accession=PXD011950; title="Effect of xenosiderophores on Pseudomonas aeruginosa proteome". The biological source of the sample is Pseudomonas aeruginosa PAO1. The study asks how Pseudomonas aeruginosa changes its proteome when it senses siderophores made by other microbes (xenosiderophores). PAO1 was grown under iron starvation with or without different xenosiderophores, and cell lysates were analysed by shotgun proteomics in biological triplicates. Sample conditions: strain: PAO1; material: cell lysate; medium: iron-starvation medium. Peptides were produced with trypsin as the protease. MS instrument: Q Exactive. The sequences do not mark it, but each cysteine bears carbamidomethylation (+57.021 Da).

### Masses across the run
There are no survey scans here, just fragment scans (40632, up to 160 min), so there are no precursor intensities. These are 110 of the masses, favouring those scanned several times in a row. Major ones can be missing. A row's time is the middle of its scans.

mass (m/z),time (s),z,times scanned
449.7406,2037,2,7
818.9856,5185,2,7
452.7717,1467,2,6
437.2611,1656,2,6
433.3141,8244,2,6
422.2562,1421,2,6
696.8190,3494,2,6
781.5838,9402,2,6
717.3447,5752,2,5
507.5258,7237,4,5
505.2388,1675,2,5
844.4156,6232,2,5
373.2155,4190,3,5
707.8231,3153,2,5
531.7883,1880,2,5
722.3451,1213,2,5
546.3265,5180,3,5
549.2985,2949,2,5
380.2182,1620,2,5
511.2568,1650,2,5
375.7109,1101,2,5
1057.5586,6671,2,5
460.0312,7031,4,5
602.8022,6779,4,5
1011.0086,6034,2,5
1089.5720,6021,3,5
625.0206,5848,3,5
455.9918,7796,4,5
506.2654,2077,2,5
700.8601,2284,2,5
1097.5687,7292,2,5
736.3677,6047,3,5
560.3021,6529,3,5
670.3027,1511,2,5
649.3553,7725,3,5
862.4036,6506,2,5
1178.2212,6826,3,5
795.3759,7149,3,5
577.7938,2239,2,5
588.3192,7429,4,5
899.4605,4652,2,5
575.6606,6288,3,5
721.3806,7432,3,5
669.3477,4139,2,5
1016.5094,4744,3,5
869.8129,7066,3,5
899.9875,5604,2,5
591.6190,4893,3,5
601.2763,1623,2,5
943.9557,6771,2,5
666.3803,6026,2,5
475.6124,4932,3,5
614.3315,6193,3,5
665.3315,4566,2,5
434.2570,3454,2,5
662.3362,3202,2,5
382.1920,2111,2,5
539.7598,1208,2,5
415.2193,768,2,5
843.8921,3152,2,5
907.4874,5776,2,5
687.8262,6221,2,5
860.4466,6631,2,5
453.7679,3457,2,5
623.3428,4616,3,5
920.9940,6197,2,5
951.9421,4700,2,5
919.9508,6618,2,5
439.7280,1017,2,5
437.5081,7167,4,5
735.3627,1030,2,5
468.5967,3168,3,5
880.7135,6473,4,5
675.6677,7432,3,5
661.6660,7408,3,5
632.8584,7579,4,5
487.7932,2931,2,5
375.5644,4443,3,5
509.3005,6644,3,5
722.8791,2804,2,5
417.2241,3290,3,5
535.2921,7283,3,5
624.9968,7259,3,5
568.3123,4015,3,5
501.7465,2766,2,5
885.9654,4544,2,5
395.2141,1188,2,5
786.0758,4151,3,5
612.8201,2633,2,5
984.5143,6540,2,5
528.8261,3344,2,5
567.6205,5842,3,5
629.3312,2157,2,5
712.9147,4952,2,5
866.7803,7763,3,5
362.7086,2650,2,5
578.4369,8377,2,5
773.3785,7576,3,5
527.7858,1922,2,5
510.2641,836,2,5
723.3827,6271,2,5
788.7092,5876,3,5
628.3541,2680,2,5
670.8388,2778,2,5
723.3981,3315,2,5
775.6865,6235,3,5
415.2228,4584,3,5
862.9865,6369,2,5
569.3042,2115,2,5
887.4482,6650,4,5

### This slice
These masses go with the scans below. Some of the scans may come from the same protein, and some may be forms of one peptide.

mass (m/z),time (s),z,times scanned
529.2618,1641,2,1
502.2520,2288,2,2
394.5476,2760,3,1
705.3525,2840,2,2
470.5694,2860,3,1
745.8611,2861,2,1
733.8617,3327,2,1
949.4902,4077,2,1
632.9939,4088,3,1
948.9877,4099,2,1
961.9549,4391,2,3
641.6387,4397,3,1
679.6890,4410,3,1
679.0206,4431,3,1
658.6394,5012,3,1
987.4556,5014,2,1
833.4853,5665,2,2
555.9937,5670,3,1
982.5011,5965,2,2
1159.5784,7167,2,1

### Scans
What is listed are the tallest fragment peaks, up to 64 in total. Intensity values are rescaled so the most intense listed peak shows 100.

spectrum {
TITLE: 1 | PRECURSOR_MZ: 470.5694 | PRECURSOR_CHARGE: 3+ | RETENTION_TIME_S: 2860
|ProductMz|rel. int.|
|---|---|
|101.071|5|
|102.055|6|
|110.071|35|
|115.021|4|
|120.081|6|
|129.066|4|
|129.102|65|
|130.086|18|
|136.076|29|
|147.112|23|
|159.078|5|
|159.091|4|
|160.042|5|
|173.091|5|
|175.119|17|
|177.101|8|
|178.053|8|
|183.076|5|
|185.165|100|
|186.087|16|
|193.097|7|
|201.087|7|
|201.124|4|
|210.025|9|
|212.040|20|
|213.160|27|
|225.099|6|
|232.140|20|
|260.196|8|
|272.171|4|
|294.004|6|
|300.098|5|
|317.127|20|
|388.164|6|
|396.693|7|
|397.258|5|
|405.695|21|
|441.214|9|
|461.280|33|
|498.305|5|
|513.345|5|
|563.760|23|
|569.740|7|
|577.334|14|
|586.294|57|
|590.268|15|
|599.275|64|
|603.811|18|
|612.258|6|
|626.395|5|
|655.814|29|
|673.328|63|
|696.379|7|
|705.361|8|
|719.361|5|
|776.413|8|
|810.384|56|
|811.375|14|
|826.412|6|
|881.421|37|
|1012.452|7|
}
Top candidate: VLANMAHSPQEGR, probability 99%
Explained peaks: 101.071 (Imm-Q), 102.055 (Imm-E), 110.071 (Imm-H), 175.119 (y1), 185.165 (a2), 186.087 (int AN), 213.160 (b2), 225.099 (int HS), 232.140 (y2), 317.127 (int ANM), 388.164 (int ANMA), 396.693 (y7-H2O++), 405.695 (y7++), 441.214 (y8++), 563.760 (y10++), 586.294 (y5), 590.268 (y11-H2O++), 599.275 (y11++), 655.814 (y12++), 673.328 (y6), 719.361 (b7-H2O), 810.384 (y7), 881.421 (y8)

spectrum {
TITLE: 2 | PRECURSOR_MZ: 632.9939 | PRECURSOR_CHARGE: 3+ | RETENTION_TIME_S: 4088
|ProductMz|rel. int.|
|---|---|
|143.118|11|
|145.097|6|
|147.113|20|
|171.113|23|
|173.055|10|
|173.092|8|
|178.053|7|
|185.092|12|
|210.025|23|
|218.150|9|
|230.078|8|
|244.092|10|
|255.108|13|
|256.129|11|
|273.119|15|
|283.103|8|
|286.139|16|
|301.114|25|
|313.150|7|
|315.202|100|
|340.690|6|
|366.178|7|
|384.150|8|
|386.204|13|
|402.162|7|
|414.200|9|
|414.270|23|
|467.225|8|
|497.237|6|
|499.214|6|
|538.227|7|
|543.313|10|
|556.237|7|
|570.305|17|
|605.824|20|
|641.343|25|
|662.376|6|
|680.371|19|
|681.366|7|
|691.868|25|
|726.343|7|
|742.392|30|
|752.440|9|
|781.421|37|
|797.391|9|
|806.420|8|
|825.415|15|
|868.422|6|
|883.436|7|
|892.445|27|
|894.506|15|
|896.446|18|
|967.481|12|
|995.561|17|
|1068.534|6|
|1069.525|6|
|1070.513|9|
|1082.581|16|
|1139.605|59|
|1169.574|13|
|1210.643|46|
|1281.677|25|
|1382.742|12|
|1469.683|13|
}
Top candidate: IGDGATTAAGSTITHEVPAK, probability 99%
Explained peaks: 143.118 (a2), 145.097 (int AT-CO), 147.113 (y1), 171.113 (b2), 173.055 (int GD), 173.092 (int AT), 218.150 (y2), 230.078 (int GDG), 244.092 (int DGA), 286.139 (b3), 301.114 (int GDGA), 315.202 (y3), 340.690 (y6++), 366.178 (int HEV), 386.204 (a5), 414.200 (b5), 414.270 (y4), 467.225 (int THEV), 497.237 (b6-H2O), 543.313 (y5), 570.305 (y11++), 605.824 (y12++), 641.343 (y13++), 680.371 (y6), 691.868 (y14++), 742.392 (y15++), 781.421 (y7), 806.420 (y17++), 883.436 (y19-H2O++), 892.445 (y19++), 894.506 (y8), 1082.581 (y10), 1139.605 (y11), 1210.643 (y12), 1281.677 (y13)

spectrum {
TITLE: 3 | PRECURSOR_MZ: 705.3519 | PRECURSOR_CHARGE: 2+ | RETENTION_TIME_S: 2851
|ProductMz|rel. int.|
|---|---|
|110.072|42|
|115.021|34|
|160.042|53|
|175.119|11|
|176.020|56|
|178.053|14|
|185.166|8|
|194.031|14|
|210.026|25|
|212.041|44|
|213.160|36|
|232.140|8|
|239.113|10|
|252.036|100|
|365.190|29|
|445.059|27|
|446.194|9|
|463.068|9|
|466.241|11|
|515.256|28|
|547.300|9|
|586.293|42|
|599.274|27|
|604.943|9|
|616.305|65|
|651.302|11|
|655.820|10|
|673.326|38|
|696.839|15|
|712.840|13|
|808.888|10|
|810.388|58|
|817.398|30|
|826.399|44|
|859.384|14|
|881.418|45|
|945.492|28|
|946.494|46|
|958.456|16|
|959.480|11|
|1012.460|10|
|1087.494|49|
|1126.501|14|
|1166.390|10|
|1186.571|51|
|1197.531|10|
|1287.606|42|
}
Same neutral mass as scan 1, in a different charge state and at about the same time. The peaks in common include that scan's y1, y2, y5, y6, y7, y8, y11++ and y12++.
Top candidate: VLANMAHSPQEGR, probability 99%
Explained peaks: 110.072 (Imm-H), 175.119 (y1), 185.166 (a2), 213.160 (b2), 232.140 (y2), 586.293 (y5), 599.274 (y11++), 655.820 (y12++), 673.326 (y6), 696.839 (p-NH3++), 810.388 (y7), 881.418 (y8), 1012.460 (y9), 1126.501 (y10), 1197.531 (y11)

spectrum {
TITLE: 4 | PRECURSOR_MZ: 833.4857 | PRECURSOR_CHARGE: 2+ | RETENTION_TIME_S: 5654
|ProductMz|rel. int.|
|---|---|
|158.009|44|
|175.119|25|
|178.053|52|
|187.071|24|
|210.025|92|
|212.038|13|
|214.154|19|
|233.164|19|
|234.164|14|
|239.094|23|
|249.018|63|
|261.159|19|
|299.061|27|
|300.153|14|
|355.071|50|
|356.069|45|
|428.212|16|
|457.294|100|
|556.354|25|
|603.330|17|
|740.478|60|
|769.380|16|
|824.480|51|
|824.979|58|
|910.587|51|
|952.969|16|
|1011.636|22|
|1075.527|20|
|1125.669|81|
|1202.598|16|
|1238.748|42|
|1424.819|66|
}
Top candidate: QIGEINTGILAVPGKR, probability 99%
Explained peaks: 175.119 (y1), 187.071 (int GE), 214.154 (a2), 300.153 (int IGE), 428.212 (b4), 457.294 (y4), 556.354 (y5), 740.478 (y7), 824.480 (p-H2O++), 824.979 (p-NH3++), 910.587 (y9), 1011.636 (y10), 1125.669 (y11), 1238.748 (y12), 1424.819 (y14)

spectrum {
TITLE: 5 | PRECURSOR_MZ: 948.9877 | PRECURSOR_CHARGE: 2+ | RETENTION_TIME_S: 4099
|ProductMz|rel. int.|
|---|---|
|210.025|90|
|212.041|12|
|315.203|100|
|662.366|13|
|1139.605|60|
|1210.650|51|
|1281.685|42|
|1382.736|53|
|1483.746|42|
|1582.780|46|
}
The same neutral mass as scan 2, at another charge and at about the same time. Shared peaks include that scan's y3, y11, y12 and y13.
Top candidate: IGDGATTAAGSTITHEVPAK, probability 90%
Explained peaks: 315.203 (y3), 662.366 (y6-H2O), 1139.605 (y11), 1210.650 (y12), 1281.685 (y13), 1382.736 (y14), 1582.780 (b17)

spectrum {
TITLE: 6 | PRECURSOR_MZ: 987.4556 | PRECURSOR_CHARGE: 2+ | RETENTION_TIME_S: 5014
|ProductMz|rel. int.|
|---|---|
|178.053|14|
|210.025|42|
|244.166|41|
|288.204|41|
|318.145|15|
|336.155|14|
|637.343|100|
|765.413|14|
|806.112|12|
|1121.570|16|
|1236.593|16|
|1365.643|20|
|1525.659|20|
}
Top candidate: AYTLCEDDQIQPHDLR, probability 99%
Explained peaks: 288.204 (y2), 318.145 (b3-H2O), 336.155 (b3), 637.343 (y5), 1121.570 (y9), 1236.593 (y10), 1365.643 (y11), 1525.659 (y12)

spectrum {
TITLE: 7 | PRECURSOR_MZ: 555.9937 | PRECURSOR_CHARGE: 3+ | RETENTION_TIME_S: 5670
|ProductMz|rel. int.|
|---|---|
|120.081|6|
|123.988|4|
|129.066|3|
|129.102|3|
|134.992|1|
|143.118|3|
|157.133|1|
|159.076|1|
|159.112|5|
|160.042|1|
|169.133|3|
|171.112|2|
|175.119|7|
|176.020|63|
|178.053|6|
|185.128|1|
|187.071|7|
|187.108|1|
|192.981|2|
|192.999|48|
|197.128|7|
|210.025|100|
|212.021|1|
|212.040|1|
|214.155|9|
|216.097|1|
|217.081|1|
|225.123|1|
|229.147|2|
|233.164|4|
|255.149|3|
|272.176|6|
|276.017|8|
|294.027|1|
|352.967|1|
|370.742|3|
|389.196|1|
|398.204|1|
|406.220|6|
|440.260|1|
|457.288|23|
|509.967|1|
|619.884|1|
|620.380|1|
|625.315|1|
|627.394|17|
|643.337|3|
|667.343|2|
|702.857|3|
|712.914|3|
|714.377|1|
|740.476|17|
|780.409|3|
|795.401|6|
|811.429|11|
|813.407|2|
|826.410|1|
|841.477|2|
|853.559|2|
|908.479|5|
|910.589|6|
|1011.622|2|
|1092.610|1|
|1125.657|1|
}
The same neutral mass as scan 4, in a different charge state and at about the same time. Shared peaks include that scan's y1, y4, y7, y9 and y10.
Top candidate: QIGEINTGILAVPGKR, probability 99%
Explained peaks: 175.119 (y1), 214.155 (a2), 225.123 (b2-NH3), 229.147 (y4++), 370.742 (y7++), 440.260 (y4-NH3), 457.288 (y4), 619.884 (y12++), 620.380 (y12++ iso1), 627.394 (y6), 712.914 (y14++), 740.476 (y7), 795.401 (b8-H2O), 813.407 (b8), 853.559 (y8), 908.479 (b9-H2O), 910.589 (y9), 1011.622 (y10), 1092.610 (b11-H2O)

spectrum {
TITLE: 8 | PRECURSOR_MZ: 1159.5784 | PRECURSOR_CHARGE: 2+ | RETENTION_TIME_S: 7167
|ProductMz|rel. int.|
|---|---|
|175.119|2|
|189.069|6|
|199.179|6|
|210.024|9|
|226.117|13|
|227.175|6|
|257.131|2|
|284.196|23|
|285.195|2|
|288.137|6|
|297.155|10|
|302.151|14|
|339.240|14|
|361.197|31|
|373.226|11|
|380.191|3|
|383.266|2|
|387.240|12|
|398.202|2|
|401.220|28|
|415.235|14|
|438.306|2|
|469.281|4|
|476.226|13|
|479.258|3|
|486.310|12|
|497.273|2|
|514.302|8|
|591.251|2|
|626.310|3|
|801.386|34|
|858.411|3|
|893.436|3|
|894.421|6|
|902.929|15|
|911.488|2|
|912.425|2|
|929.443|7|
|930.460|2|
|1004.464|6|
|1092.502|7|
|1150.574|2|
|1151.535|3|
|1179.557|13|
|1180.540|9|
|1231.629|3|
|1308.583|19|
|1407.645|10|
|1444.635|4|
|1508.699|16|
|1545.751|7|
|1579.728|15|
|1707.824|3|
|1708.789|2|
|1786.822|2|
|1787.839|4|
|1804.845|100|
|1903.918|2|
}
Top candidate: ILGMVPQATVESYQPIDDWR, probability 99%
Explained peaks: 175.119 (y1), 189.069 (int GM), 199.179 (a2), 226.117 (int PQ), 227.175 (b2), 284.196 (b3), 288.137 (int GMV), 297.155 (int PQA), 302.151 (int LGM), 361.197 (y2), 387.240 (a4), 398.202 (int PQAT), 401.220 (int LGMV), 415.235 (b4), 476.226 (y3), 486.310 (a5), 497.273 (int PQATV), 514.302 (b5), 591.251 (y4), 626.310 (int PQATVE), 801.386 (y6), 894.421 (y15-NH3++), 902.929 (y15++), 911.488 (b9), 912.425 (y7-NH3), 929.443 (y7), 1092.502 (y8), 1150.574 (p-H2O++), 1179.557 (y9), 1308.583 (y10), 1407.645 (y11), 1508.699 (y12), 1579.728 (y13), 1786.822 (y15-H2O), 1787.839 (y15-NH3), 1804.845 (y15), 1903.918 (y16)

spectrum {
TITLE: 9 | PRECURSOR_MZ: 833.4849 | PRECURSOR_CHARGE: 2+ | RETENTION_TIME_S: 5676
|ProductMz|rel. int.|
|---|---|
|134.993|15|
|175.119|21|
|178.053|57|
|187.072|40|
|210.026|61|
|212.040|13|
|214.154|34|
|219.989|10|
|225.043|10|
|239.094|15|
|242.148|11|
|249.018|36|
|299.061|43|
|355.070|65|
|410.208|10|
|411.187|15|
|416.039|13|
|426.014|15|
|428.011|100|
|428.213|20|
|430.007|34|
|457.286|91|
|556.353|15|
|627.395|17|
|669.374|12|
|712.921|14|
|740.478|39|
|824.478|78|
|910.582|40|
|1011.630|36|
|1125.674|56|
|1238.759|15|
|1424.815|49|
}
Same precursor as scan 4 and at about the same time. Recurring here: scan 4's y4, y5, y7, y9, y10, y11, y12 and y14.
Top candidate: QIGEINTGILAVPGKR, probability 99%
Explained peaks: 175.119 (y1), 187.072 (int GE), 214.154 (a2), 242.148 (b2), 410.208 (b4-H2O), 411.187 (b4-NH3), 428.213 (b4), 457.286 (y4), 556.353 (y5), 627.395 (y6), 712.921 (y14++), 740.478 (y7), 824.478 (p-H2O++), 910.582 (y9), 1011.630 (y10), 1125.674 (y11), 1238.759 (y12), 1424.815 (y14)

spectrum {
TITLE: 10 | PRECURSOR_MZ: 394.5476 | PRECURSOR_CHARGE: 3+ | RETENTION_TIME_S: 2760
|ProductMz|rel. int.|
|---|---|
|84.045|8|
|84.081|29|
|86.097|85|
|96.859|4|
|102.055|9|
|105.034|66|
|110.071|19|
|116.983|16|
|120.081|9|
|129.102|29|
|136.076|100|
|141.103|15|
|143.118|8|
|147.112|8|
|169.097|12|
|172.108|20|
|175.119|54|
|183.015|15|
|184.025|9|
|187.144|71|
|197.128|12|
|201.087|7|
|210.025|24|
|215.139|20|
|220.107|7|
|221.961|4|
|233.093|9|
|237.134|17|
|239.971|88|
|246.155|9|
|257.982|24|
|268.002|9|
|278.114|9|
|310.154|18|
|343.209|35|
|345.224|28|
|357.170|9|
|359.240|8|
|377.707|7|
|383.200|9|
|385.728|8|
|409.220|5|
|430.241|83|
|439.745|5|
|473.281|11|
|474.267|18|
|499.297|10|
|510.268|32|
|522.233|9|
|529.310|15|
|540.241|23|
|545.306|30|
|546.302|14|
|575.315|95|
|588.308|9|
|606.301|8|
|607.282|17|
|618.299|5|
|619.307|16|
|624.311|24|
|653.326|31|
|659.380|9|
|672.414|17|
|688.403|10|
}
Top candidate: VHSSELVSPAR, probability 99%
Explained peaks: 84.045 (Imm-E-H2O), 86.097 (Imm-L/I), 102.055 (Imm-E), 110.071 (Imm-H), 172.108 (y3++), 175.119 (y1), 237.134 (b2), 246.155 (y2), 343.209 (y3), 377.707 (y7-NH3++), 430.241 (y4), 522.233 (b5-H2O), 529.310 (y5), 540.241 (b5), 653.326 (b6)

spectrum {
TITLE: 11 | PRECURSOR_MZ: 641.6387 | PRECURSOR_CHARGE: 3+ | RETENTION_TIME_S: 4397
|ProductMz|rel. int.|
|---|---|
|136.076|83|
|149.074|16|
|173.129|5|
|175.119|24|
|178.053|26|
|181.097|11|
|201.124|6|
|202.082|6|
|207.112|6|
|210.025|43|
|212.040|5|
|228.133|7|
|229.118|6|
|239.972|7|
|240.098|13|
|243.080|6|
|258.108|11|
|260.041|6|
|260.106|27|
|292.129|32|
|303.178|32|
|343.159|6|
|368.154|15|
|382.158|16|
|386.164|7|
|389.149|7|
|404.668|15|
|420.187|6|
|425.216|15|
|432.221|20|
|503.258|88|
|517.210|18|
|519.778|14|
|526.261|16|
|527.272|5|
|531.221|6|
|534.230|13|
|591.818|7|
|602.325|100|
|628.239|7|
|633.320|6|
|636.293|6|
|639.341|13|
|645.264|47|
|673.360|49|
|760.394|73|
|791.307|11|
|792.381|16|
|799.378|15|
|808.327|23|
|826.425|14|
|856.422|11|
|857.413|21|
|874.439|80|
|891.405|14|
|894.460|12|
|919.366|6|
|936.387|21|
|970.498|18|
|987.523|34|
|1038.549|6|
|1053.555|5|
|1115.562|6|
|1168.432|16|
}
Top candidate: MQEQQYQLNSAVAEQR, probability 99%
Explained peaks: 136.076 (Imm-Y), 175.119 (y1), 202.082 (int NS), 228.133 (int LN), 240.098 (int QE-H2O), 243.080 (b2-NH3), 258.108 (int QE), 260.106 (b2), 292.129 (int QY), 303.178 (y2), 368.154 (int QEQ-H2O), 386.164 (int QEQ), 389.149 (b3), 420.187 (int QQY), 432.221 (y3), 503.258 (y4), 517.210 (b4), 602.325 (y5), 628.239 (b5-NH3), 645.264 (b5), 673.360 (y6), 760.394 (y7), 791.307 (b6-NH3), 808.327 (b6), 856.422 (y8-H2O), 857.413 (y8-NH3), 874.439 (y8), 919.366 (b7-NH3), 936.387 (b7), 970.498 (y9-NH3), 987.523 (y9)

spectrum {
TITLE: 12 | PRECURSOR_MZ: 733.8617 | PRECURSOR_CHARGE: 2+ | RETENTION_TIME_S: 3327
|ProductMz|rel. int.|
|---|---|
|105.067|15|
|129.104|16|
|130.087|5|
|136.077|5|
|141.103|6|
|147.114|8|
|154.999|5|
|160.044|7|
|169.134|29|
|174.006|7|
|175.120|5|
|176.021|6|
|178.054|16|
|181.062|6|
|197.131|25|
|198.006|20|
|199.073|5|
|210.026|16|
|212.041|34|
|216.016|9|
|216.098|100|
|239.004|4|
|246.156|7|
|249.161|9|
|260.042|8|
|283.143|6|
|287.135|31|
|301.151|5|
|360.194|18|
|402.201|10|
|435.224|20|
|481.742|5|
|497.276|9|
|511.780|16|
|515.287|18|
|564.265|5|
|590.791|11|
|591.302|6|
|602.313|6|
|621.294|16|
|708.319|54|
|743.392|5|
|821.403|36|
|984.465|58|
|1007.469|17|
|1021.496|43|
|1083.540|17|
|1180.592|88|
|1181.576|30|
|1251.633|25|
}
Top candidate: SQAPVYISGESGSGK, probability 99%
Explained peaks: 129.104 (y1-H2O), 130.087 (y1-NH3), 136.077 (Imm-Y), 147.114 (y1), 169.134 (int PV-CO), 197.131 (int PV), 199.073 (b2-NH3), 216.098 (b2), 287.135 (b3), 360.194 (int PVY), 402.201 (y9-H2O++), 435.224 (y5), 564.265 (y6), 590.791 (y12++), 621.294 (y7), 708.319 (y8), 821.403 (y9), 984.465 (y10), 1083.540 (y11), 1180.592 (y12), 1251.633 (y13)

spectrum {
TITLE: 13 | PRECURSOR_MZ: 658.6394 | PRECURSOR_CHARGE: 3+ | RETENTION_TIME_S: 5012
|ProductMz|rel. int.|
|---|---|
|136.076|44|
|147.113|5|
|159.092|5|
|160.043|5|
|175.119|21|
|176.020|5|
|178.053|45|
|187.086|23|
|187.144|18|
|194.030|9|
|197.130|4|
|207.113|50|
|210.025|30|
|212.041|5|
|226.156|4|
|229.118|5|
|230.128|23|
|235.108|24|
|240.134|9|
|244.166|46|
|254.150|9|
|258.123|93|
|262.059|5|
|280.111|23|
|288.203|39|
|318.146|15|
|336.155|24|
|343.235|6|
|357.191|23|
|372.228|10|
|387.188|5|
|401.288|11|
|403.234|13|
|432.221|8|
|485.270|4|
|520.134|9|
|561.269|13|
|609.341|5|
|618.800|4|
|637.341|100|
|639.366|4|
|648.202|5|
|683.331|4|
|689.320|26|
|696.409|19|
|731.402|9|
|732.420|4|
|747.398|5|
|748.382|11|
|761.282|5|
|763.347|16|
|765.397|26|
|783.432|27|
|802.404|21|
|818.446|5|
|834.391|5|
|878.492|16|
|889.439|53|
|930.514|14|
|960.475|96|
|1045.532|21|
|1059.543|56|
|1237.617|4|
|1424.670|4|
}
The same neutral mass as scan 6, at another charge and at about the same time. Recurring here: scan 6's b3, y2 and y5.
Top candidate: AYTLCEDDQIQPHDLR, probability 99%
Explained peaks: 136.076 (Imm-Y), 175.119 (y1), 207.113 (a2), 235.108 (b2), 288.203 (y2), 318.146 (b3-H2O), 336.155 (b3), 403.234 (y3), 520.134 (int CEDD), 618.800 (y10++), 637.341 (y5), 683.331 (y11++), 747.398 (y6-H2O), 748.382 (y6-NH3), 763.347 (y12++), 765.397 (y6), 878.492 (y7)

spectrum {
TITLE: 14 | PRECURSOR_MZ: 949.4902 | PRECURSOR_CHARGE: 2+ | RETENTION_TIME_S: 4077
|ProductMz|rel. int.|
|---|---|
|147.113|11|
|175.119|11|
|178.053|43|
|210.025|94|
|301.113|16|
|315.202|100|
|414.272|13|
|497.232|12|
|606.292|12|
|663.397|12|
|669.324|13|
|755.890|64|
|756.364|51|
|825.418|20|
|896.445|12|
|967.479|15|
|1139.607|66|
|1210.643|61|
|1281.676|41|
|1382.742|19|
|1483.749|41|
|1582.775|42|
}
Top candidate: IGDGATTAAGSTITHEVPAK as its M+1 isotope, probability 90%
Explained peaks: 147.113 (y1), 301.113 (int GDGA), 315.202 (y3), 414.272 (y4), 497.232 (b6-H2O), 669.324 (b8-H2O), 1139.607 (y11), 1210.643 (y12), 1281.676 (y13), 1382.742 (y14), 1582.775 (b17)

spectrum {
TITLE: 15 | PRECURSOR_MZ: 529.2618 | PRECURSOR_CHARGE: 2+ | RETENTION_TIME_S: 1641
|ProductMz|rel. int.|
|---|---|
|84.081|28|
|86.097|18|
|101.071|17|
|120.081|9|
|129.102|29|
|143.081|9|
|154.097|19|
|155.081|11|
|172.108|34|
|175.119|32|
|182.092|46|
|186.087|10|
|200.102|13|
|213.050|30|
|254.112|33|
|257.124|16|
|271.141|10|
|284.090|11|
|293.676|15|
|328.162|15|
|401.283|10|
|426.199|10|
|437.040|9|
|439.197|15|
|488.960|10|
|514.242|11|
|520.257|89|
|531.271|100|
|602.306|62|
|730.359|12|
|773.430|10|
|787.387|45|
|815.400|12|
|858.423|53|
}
Top candidate: QAAGQAPVCR, probability 99%
Explained peaks: 101.071 (a1), 143.081 (int AA), 172.108 (a2), 175.119 (y1), 182.092 (b2-H2O), 186.087 (int GQ), 200.102 (b2), 254.112 (b3-NH3), 257.124 (int AGQ), 271.141 (b3), 328.162 (b4), 439.197 (b5-NH3), 514.242 (y4-NH3), 520.257 (p-H2O++), 531.271 (y4), 602.306 (y5), 730.359 (y6), 787.387 (y7), 858.423 (y8)

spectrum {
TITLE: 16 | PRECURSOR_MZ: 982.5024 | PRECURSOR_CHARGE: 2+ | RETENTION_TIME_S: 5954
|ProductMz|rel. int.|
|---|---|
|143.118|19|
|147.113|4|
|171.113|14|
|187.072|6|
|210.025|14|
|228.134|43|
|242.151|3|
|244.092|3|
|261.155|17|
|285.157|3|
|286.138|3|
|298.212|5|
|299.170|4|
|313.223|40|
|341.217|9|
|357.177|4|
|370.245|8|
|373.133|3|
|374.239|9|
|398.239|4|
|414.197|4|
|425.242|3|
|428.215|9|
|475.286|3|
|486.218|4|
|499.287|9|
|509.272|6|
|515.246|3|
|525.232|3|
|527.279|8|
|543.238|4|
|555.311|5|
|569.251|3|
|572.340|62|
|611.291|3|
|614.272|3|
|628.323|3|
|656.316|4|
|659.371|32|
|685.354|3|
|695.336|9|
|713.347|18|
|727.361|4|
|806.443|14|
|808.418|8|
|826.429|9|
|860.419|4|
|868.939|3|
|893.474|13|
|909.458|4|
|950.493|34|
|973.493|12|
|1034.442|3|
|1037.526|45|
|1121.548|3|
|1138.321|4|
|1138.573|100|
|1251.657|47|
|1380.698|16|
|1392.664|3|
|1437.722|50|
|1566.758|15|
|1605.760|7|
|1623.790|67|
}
Top candidate: VAGIGEGEITSGSFSPTLNK, probability 99%
Explained peaks: 143.118 (a2), 147.113 (y1), 171.113 (b2), 187.072 (int GE), 228.134 (b3), 242.151 (int AGI), 244.092 (int GEG), 261.155 (y2), 286.138 (int SPT), 299.170 (int AGIG), 313.223 (a4), 341.217 (b4), 357.177 (int GIGE), 370.245 (a5), 373.133 (int GEGE), 374.239 (y3), 398.239 (b5), 475.286 (y4), 499.287 (a6), 509.272 (b6-H2O), 527.279 (b6), 555.311 (y5-NH3), 572.340 (y5), 659.371 (y6), 685.354 (a8), 695.336 (b8-H2O), 713.347 (b8), 806.443 (y7), 808.418 (b9-H2O), 826.429 (b9), 860.419 (y17-NH3++), 868.939 (y17++), 893.474 (y8), 909.458 (b10-H2O), 950.493 (y9), 973.493 (p-H2O++), 1037.526 (y10), 1121.548 (y11-NH3), 1138.573 (y11), 1251.657 (y12), 1380.698 (y13), 1392.664 (b15), 1437.722 (y14), 1566.758 (y15), 1605.760 (y16-H2O), 1623.790 (y16)

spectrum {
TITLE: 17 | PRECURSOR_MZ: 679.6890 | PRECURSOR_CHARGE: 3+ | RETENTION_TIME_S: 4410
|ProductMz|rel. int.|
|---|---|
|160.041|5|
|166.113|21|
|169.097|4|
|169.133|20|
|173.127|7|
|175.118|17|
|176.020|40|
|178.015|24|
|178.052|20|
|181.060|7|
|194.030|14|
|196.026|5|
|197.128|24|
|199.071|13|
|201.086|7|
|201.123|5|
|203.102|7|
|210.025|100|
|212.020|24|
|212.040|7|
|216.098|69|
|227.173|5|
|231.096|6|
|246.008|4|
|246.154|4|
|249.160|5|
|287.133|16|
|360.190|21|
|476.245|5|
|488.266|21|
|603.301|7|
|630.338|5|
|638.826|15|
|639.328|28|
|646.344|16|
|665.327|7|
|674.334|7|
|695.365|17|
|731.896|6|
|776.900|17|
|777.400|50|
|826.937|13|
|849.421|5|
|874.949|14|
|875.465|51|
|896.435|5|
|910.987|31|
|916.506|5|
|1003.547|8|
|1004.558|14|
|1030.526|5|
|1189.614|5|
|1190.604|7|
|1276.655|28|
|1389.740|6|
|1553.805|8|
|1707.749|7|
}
Top candidate: SQAPVYISGESGSGKELVAR as its M+2 isotope, probability 99%
Explained peaks: 175.118 (y1), 199.071 (b2-NH3), 216.098 (b2), 246.154 (y2), 287.133 (b3), 360.190 (int PVY), 638.826 (y13++), 639.328 (y13++ iso1), 695.365 (y14++), 776.900 (y15++), 777.400 (y15++ iso1), 874.949 (y17++), 916.506 (y9), 1003.547 (y10), 1004.558 (y10 iso1), 1189.614 (y12), 1276.655 (y13), 1389.740 (y14)

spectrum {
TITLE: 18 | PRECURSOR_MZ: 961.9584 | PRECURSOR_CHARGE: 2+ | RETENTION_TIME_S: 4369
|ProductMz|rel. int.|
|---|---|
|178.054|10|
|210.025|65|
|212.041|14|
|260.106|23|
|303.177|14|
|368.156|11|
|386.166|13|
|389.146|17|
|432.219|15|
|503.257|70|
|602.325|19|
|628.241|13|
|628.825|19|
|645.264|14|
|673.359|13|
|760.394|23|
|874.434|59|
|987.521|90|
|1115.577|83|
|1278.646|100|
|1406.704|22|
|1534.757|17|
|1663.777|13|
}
Same neutral mass as scan 11, in a different charge state and at about the same time. The peaks in common include that scan's y2, y3, y4, y5, y6, y7, y8 and y9.
Top candidate: MQEQQYQLNSAVAEQR, probability 99%
Explained peaks: 260.106 (b2), 303.177 (y2), 368.156 (int QEQ-H2O), 386.166 (int QEQ), 389.146 (b3), 432.219 (y3), 503.257 (y4), 602.325 (y5), 628.241 (b5-NH3), 645.264 (b5), 673.359 (y6), 760.394 (y7), 874.434 (y8), 987.521 (y9), 1115.577 (y10), 1278.646 (y11), 1406.704 (y12), 1534.757 (y13)

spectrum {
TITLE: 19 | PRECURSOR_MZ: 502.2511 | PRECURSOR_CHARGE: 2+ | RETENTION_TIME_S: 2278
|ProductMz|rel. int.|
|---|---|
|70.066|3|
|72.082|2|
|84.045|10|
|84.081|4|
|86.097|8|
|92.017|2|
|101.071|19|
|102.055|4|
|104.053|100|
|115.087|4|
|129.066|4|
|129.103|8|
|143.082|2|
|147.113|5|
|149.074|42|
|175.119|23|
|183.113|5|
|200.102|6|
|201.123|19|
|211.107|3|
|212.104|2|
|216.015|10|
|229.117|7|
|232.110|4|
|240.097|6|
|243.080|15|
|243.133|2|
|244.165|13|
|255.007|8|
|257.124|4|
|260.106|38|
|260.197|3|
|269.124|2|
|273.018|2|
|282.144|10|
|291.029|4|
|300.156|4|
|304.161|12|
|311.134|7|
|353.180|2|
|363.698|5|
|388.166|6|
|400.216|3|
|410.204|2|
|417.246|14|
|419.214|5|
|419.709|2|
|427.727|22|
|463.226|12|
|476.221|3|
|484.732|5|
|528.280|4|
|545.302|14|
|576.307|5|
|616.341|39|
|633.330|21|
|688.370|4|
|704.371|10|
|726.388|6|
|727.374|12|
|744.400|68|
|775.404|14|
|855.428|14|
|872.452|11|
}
Top candidate: MQQAQLER, probability 99%
Explained peaks: 84.045 (Imm-E-H2O), 86.097 (Imm-L/I), 101.071 (Imm-Q), 102.055 (Imm-E), 104.053 (Imm-M), 175.119 (y1), 200.102 (int QA), 232.110 (a2), 243.080 (b2-NH3), 243.133 (int LE), 257.124 (int QQ), 260.106 (b2), 304.161 (y2), 363.698 (y6-H2O++), 388.166 (b3), 400.216 (y3-NH3), 417.246 (y3), 427.727 (y7-H2O++), 528.280 (y4-NH3), 545.302 (y4), 616.341 (y5), 726.388 (y6-H2O), 727.374 (y6-NH3), 744.400 (y6), 855.428 (y7-NH3), 872.452 (y7)
Probably mixed in: EVAAGLSNSR [z=2] - 229.117 (b2), 300.156 (b3), 463.226 (y4), 576.307 (y5), 633.330 (y6), 704.371 (y7), 775.404 (y8)

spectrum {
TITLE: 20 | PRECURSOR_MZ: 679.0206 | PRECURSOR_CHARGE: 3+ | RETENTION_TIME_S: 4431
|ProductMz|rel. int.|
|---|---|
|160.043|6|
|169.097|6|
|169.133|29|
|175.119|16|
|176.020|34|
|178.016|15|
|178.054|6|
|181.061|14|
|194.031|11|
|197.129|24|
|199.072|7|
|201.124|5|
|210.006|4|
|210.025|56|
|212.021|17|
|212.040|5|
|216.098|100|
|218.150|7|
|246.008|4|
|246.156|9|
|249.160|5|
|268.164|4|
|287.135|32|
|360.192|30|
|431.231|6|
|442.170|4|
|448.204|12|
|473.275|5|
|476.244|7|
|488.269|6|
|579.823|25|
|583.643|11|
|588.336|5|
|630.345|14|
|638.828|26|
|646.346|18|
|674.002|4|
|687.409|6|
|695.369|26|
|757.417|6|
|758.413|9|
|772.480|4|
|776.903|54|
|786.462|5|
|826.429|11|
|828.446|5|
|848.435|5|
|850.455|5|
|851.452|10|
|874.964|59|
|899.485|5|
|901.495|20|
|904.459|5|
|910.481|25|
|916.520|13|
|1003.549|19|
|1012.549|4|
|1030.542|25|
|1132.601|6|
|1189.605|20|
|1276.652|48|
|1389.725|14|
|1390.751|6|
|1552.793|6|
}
Relative to scan 12, this peptide measures about 568.33 Da heavier. Shared peaks include that scan's b2 and b3. Moved by the same mass: that scan's y5 to 1003.549 (y10 here), y6 to 1132.601 (y11 here), y7 to 1189.605 (y12 here), y8 to 1276.652 (y13 here), y9 to 1389.725 (y14 here).
Top candidate: SQAPVYISGESGSGKELVAR, probability 99%
Explained peaks: 169.097 (int AP), 169.133 (int PV-CO), 175.119 (y1), 197.129 (int PV), 199.072 (b2-NH3), 201.124 (int IS), 216.098 (b2), 246.156 (y2), 268.164 (int APV), 287.135 (b3), 360.192 (int PVY), 431.231 (int APVY), 473.275 (int PVYI), 583.643 (y17+++), 638.828 (y13++), 695.369 (y14++), 776.903 (y15++), 826.429 (y16++), 874.964 (y17++), 899.485 (y9-NH3), 910.481 (y18++), 916.520 (y9), 1003.549 (y10), 1132.601 (y11), 1189.605 (y12), 1276.652 (y13), 1389.725 (y14), 1552.793 (y15)

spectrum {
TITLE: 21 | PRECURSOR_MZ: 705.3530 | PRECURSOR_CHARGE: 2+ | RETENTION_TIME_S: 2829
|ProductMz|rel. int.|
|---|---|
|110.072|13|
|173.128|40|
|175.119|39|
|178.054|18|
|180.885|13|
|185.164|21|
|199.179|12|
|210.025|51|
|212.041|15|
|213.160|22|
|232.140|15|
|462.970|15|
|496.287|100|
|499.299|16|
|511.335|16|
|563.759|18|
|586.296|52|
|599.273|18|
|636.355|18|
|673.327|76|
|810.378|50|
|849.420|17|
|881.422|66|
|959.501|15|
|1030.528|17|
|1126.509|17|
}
The same precursor as scan 3 and at about the same time. The peaks in common include scan 3's y1, y2, y5, y6, y7, y8, y10 and y11++.
Top candidate: VLANMAHSPQEGR, probability 99%
Explained peaks: 110.072 (Imm-H), 175.119 (y1), 185.164 (a2), 213.160 (b2), 232.140 (y2), 563.759 (y10++), 586.296 (y5), 599.273 (y11++), 673.327 (y6), 810.378 (y7), 881.422 (y8), 1126.509 (y10)

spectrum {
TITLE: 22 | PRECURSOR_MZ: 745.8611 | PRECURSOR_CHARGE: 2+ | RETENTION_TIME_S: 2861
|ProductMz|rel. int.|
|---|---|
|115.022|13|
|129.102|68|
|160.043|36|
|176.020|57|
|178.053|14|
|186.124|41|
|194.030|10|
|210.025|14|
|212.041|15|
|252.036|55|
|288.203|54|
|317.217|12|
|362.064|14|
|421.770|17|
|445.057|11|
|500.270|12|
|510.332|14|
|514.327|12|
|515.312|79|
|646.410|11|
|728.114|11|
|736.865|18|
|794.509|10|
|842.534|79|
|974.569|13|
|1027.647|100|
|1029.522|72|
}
Top candidate: TLADVIEGECDLR, probability 40%
Explained peaks: 288.203 (y2), 500.270 (b5), 736.865 (p-H2O++)

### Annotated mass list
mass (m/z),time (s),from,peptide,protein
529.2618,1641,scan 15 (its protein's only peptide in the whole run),QAAGQAPVCR,DUF5086 domain-containing protein (Q9I380) (rests on one peptide)
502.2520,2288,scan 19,MQQAQLER,glmU
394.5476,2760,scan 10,VHSSELVSPAR,gcvT
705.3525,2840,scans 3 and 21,VLANMAHSPQEGR,MIP18 family-like domain-containing protein (A0A3M5DAA9)
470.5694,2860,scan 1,VLANMAHSPQEGR,MIP18 family-like domain-containing protein (A0A3M5DAA9)
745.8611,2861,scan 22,TLADVIEGECDLR (only a guess),"a variant or close relative of MIP18 family-like domain-containing protein (A0A3M5DAA9), if the peptide is right"
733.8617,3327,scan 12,SQAPVYISGESGSGK,pilR
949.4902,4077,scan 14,IGDGATTAAGSTITHEVPAK as its M+1 isotope,glmU
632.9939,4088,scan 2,IGDGATTAAGSTITHEVPAK,glmU
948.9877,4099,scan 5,IGDGATTAAGSTITHEVPAK,glmU
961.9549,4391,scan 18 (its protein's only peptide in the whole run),MQEQQYQLNSAVAEQR,PA2604 (rests on one peptide)
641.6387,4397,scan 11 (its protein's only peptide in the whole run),MQEQQYQLNSAVAEQR,PA2604 (rests on one peptide)
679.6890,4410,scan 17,SQAPVYISGESGSGKELVAR as its M+2 isotope,pilR
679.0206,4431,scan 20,SQAPVYISGESGSGKELVAR,pilR
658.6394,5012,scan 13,AYTLCEDDQIQPHDLR,pilR
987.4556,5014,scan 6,AYTLCEDDQIQPHDLR,pilR
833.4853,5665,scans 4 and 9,QIGEINTGILAVPGKR,glmU
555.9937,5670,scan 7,QIGEINTGILAVPGKR,glmU
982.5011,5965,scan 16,VAGIGEGEITSGSFSPTLNK,gcvT
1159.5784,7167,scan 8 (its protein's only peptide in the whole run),ILGMVPQATVESYQPIDDWR,Lipoprotein-releasing ABC transporter permease subunit (Q9HZL6) (rests on one peptide)

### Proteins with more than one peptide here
- Scans 2, 4, 5, 7, 9, 14 and 19: 3 peptides of Bifunctional protein GlmU (glmU, Q9HT22). These scans cover residues 161-176, 227-234 and 412-431 of its 454 residues.
- Scans 6, 12, 13, 17 and 20: 3 peptides of Response regulator protein PilR (pilR, Q00934). These scans cover residues 155-174 and 362-377 of its 445 residues.
- Scans 10 and 16: 2 peptides of Aminomethyltransferase (gcvT, Q9HTX5). These scans cover residues 153-163 and 300-319 of its 360 residues.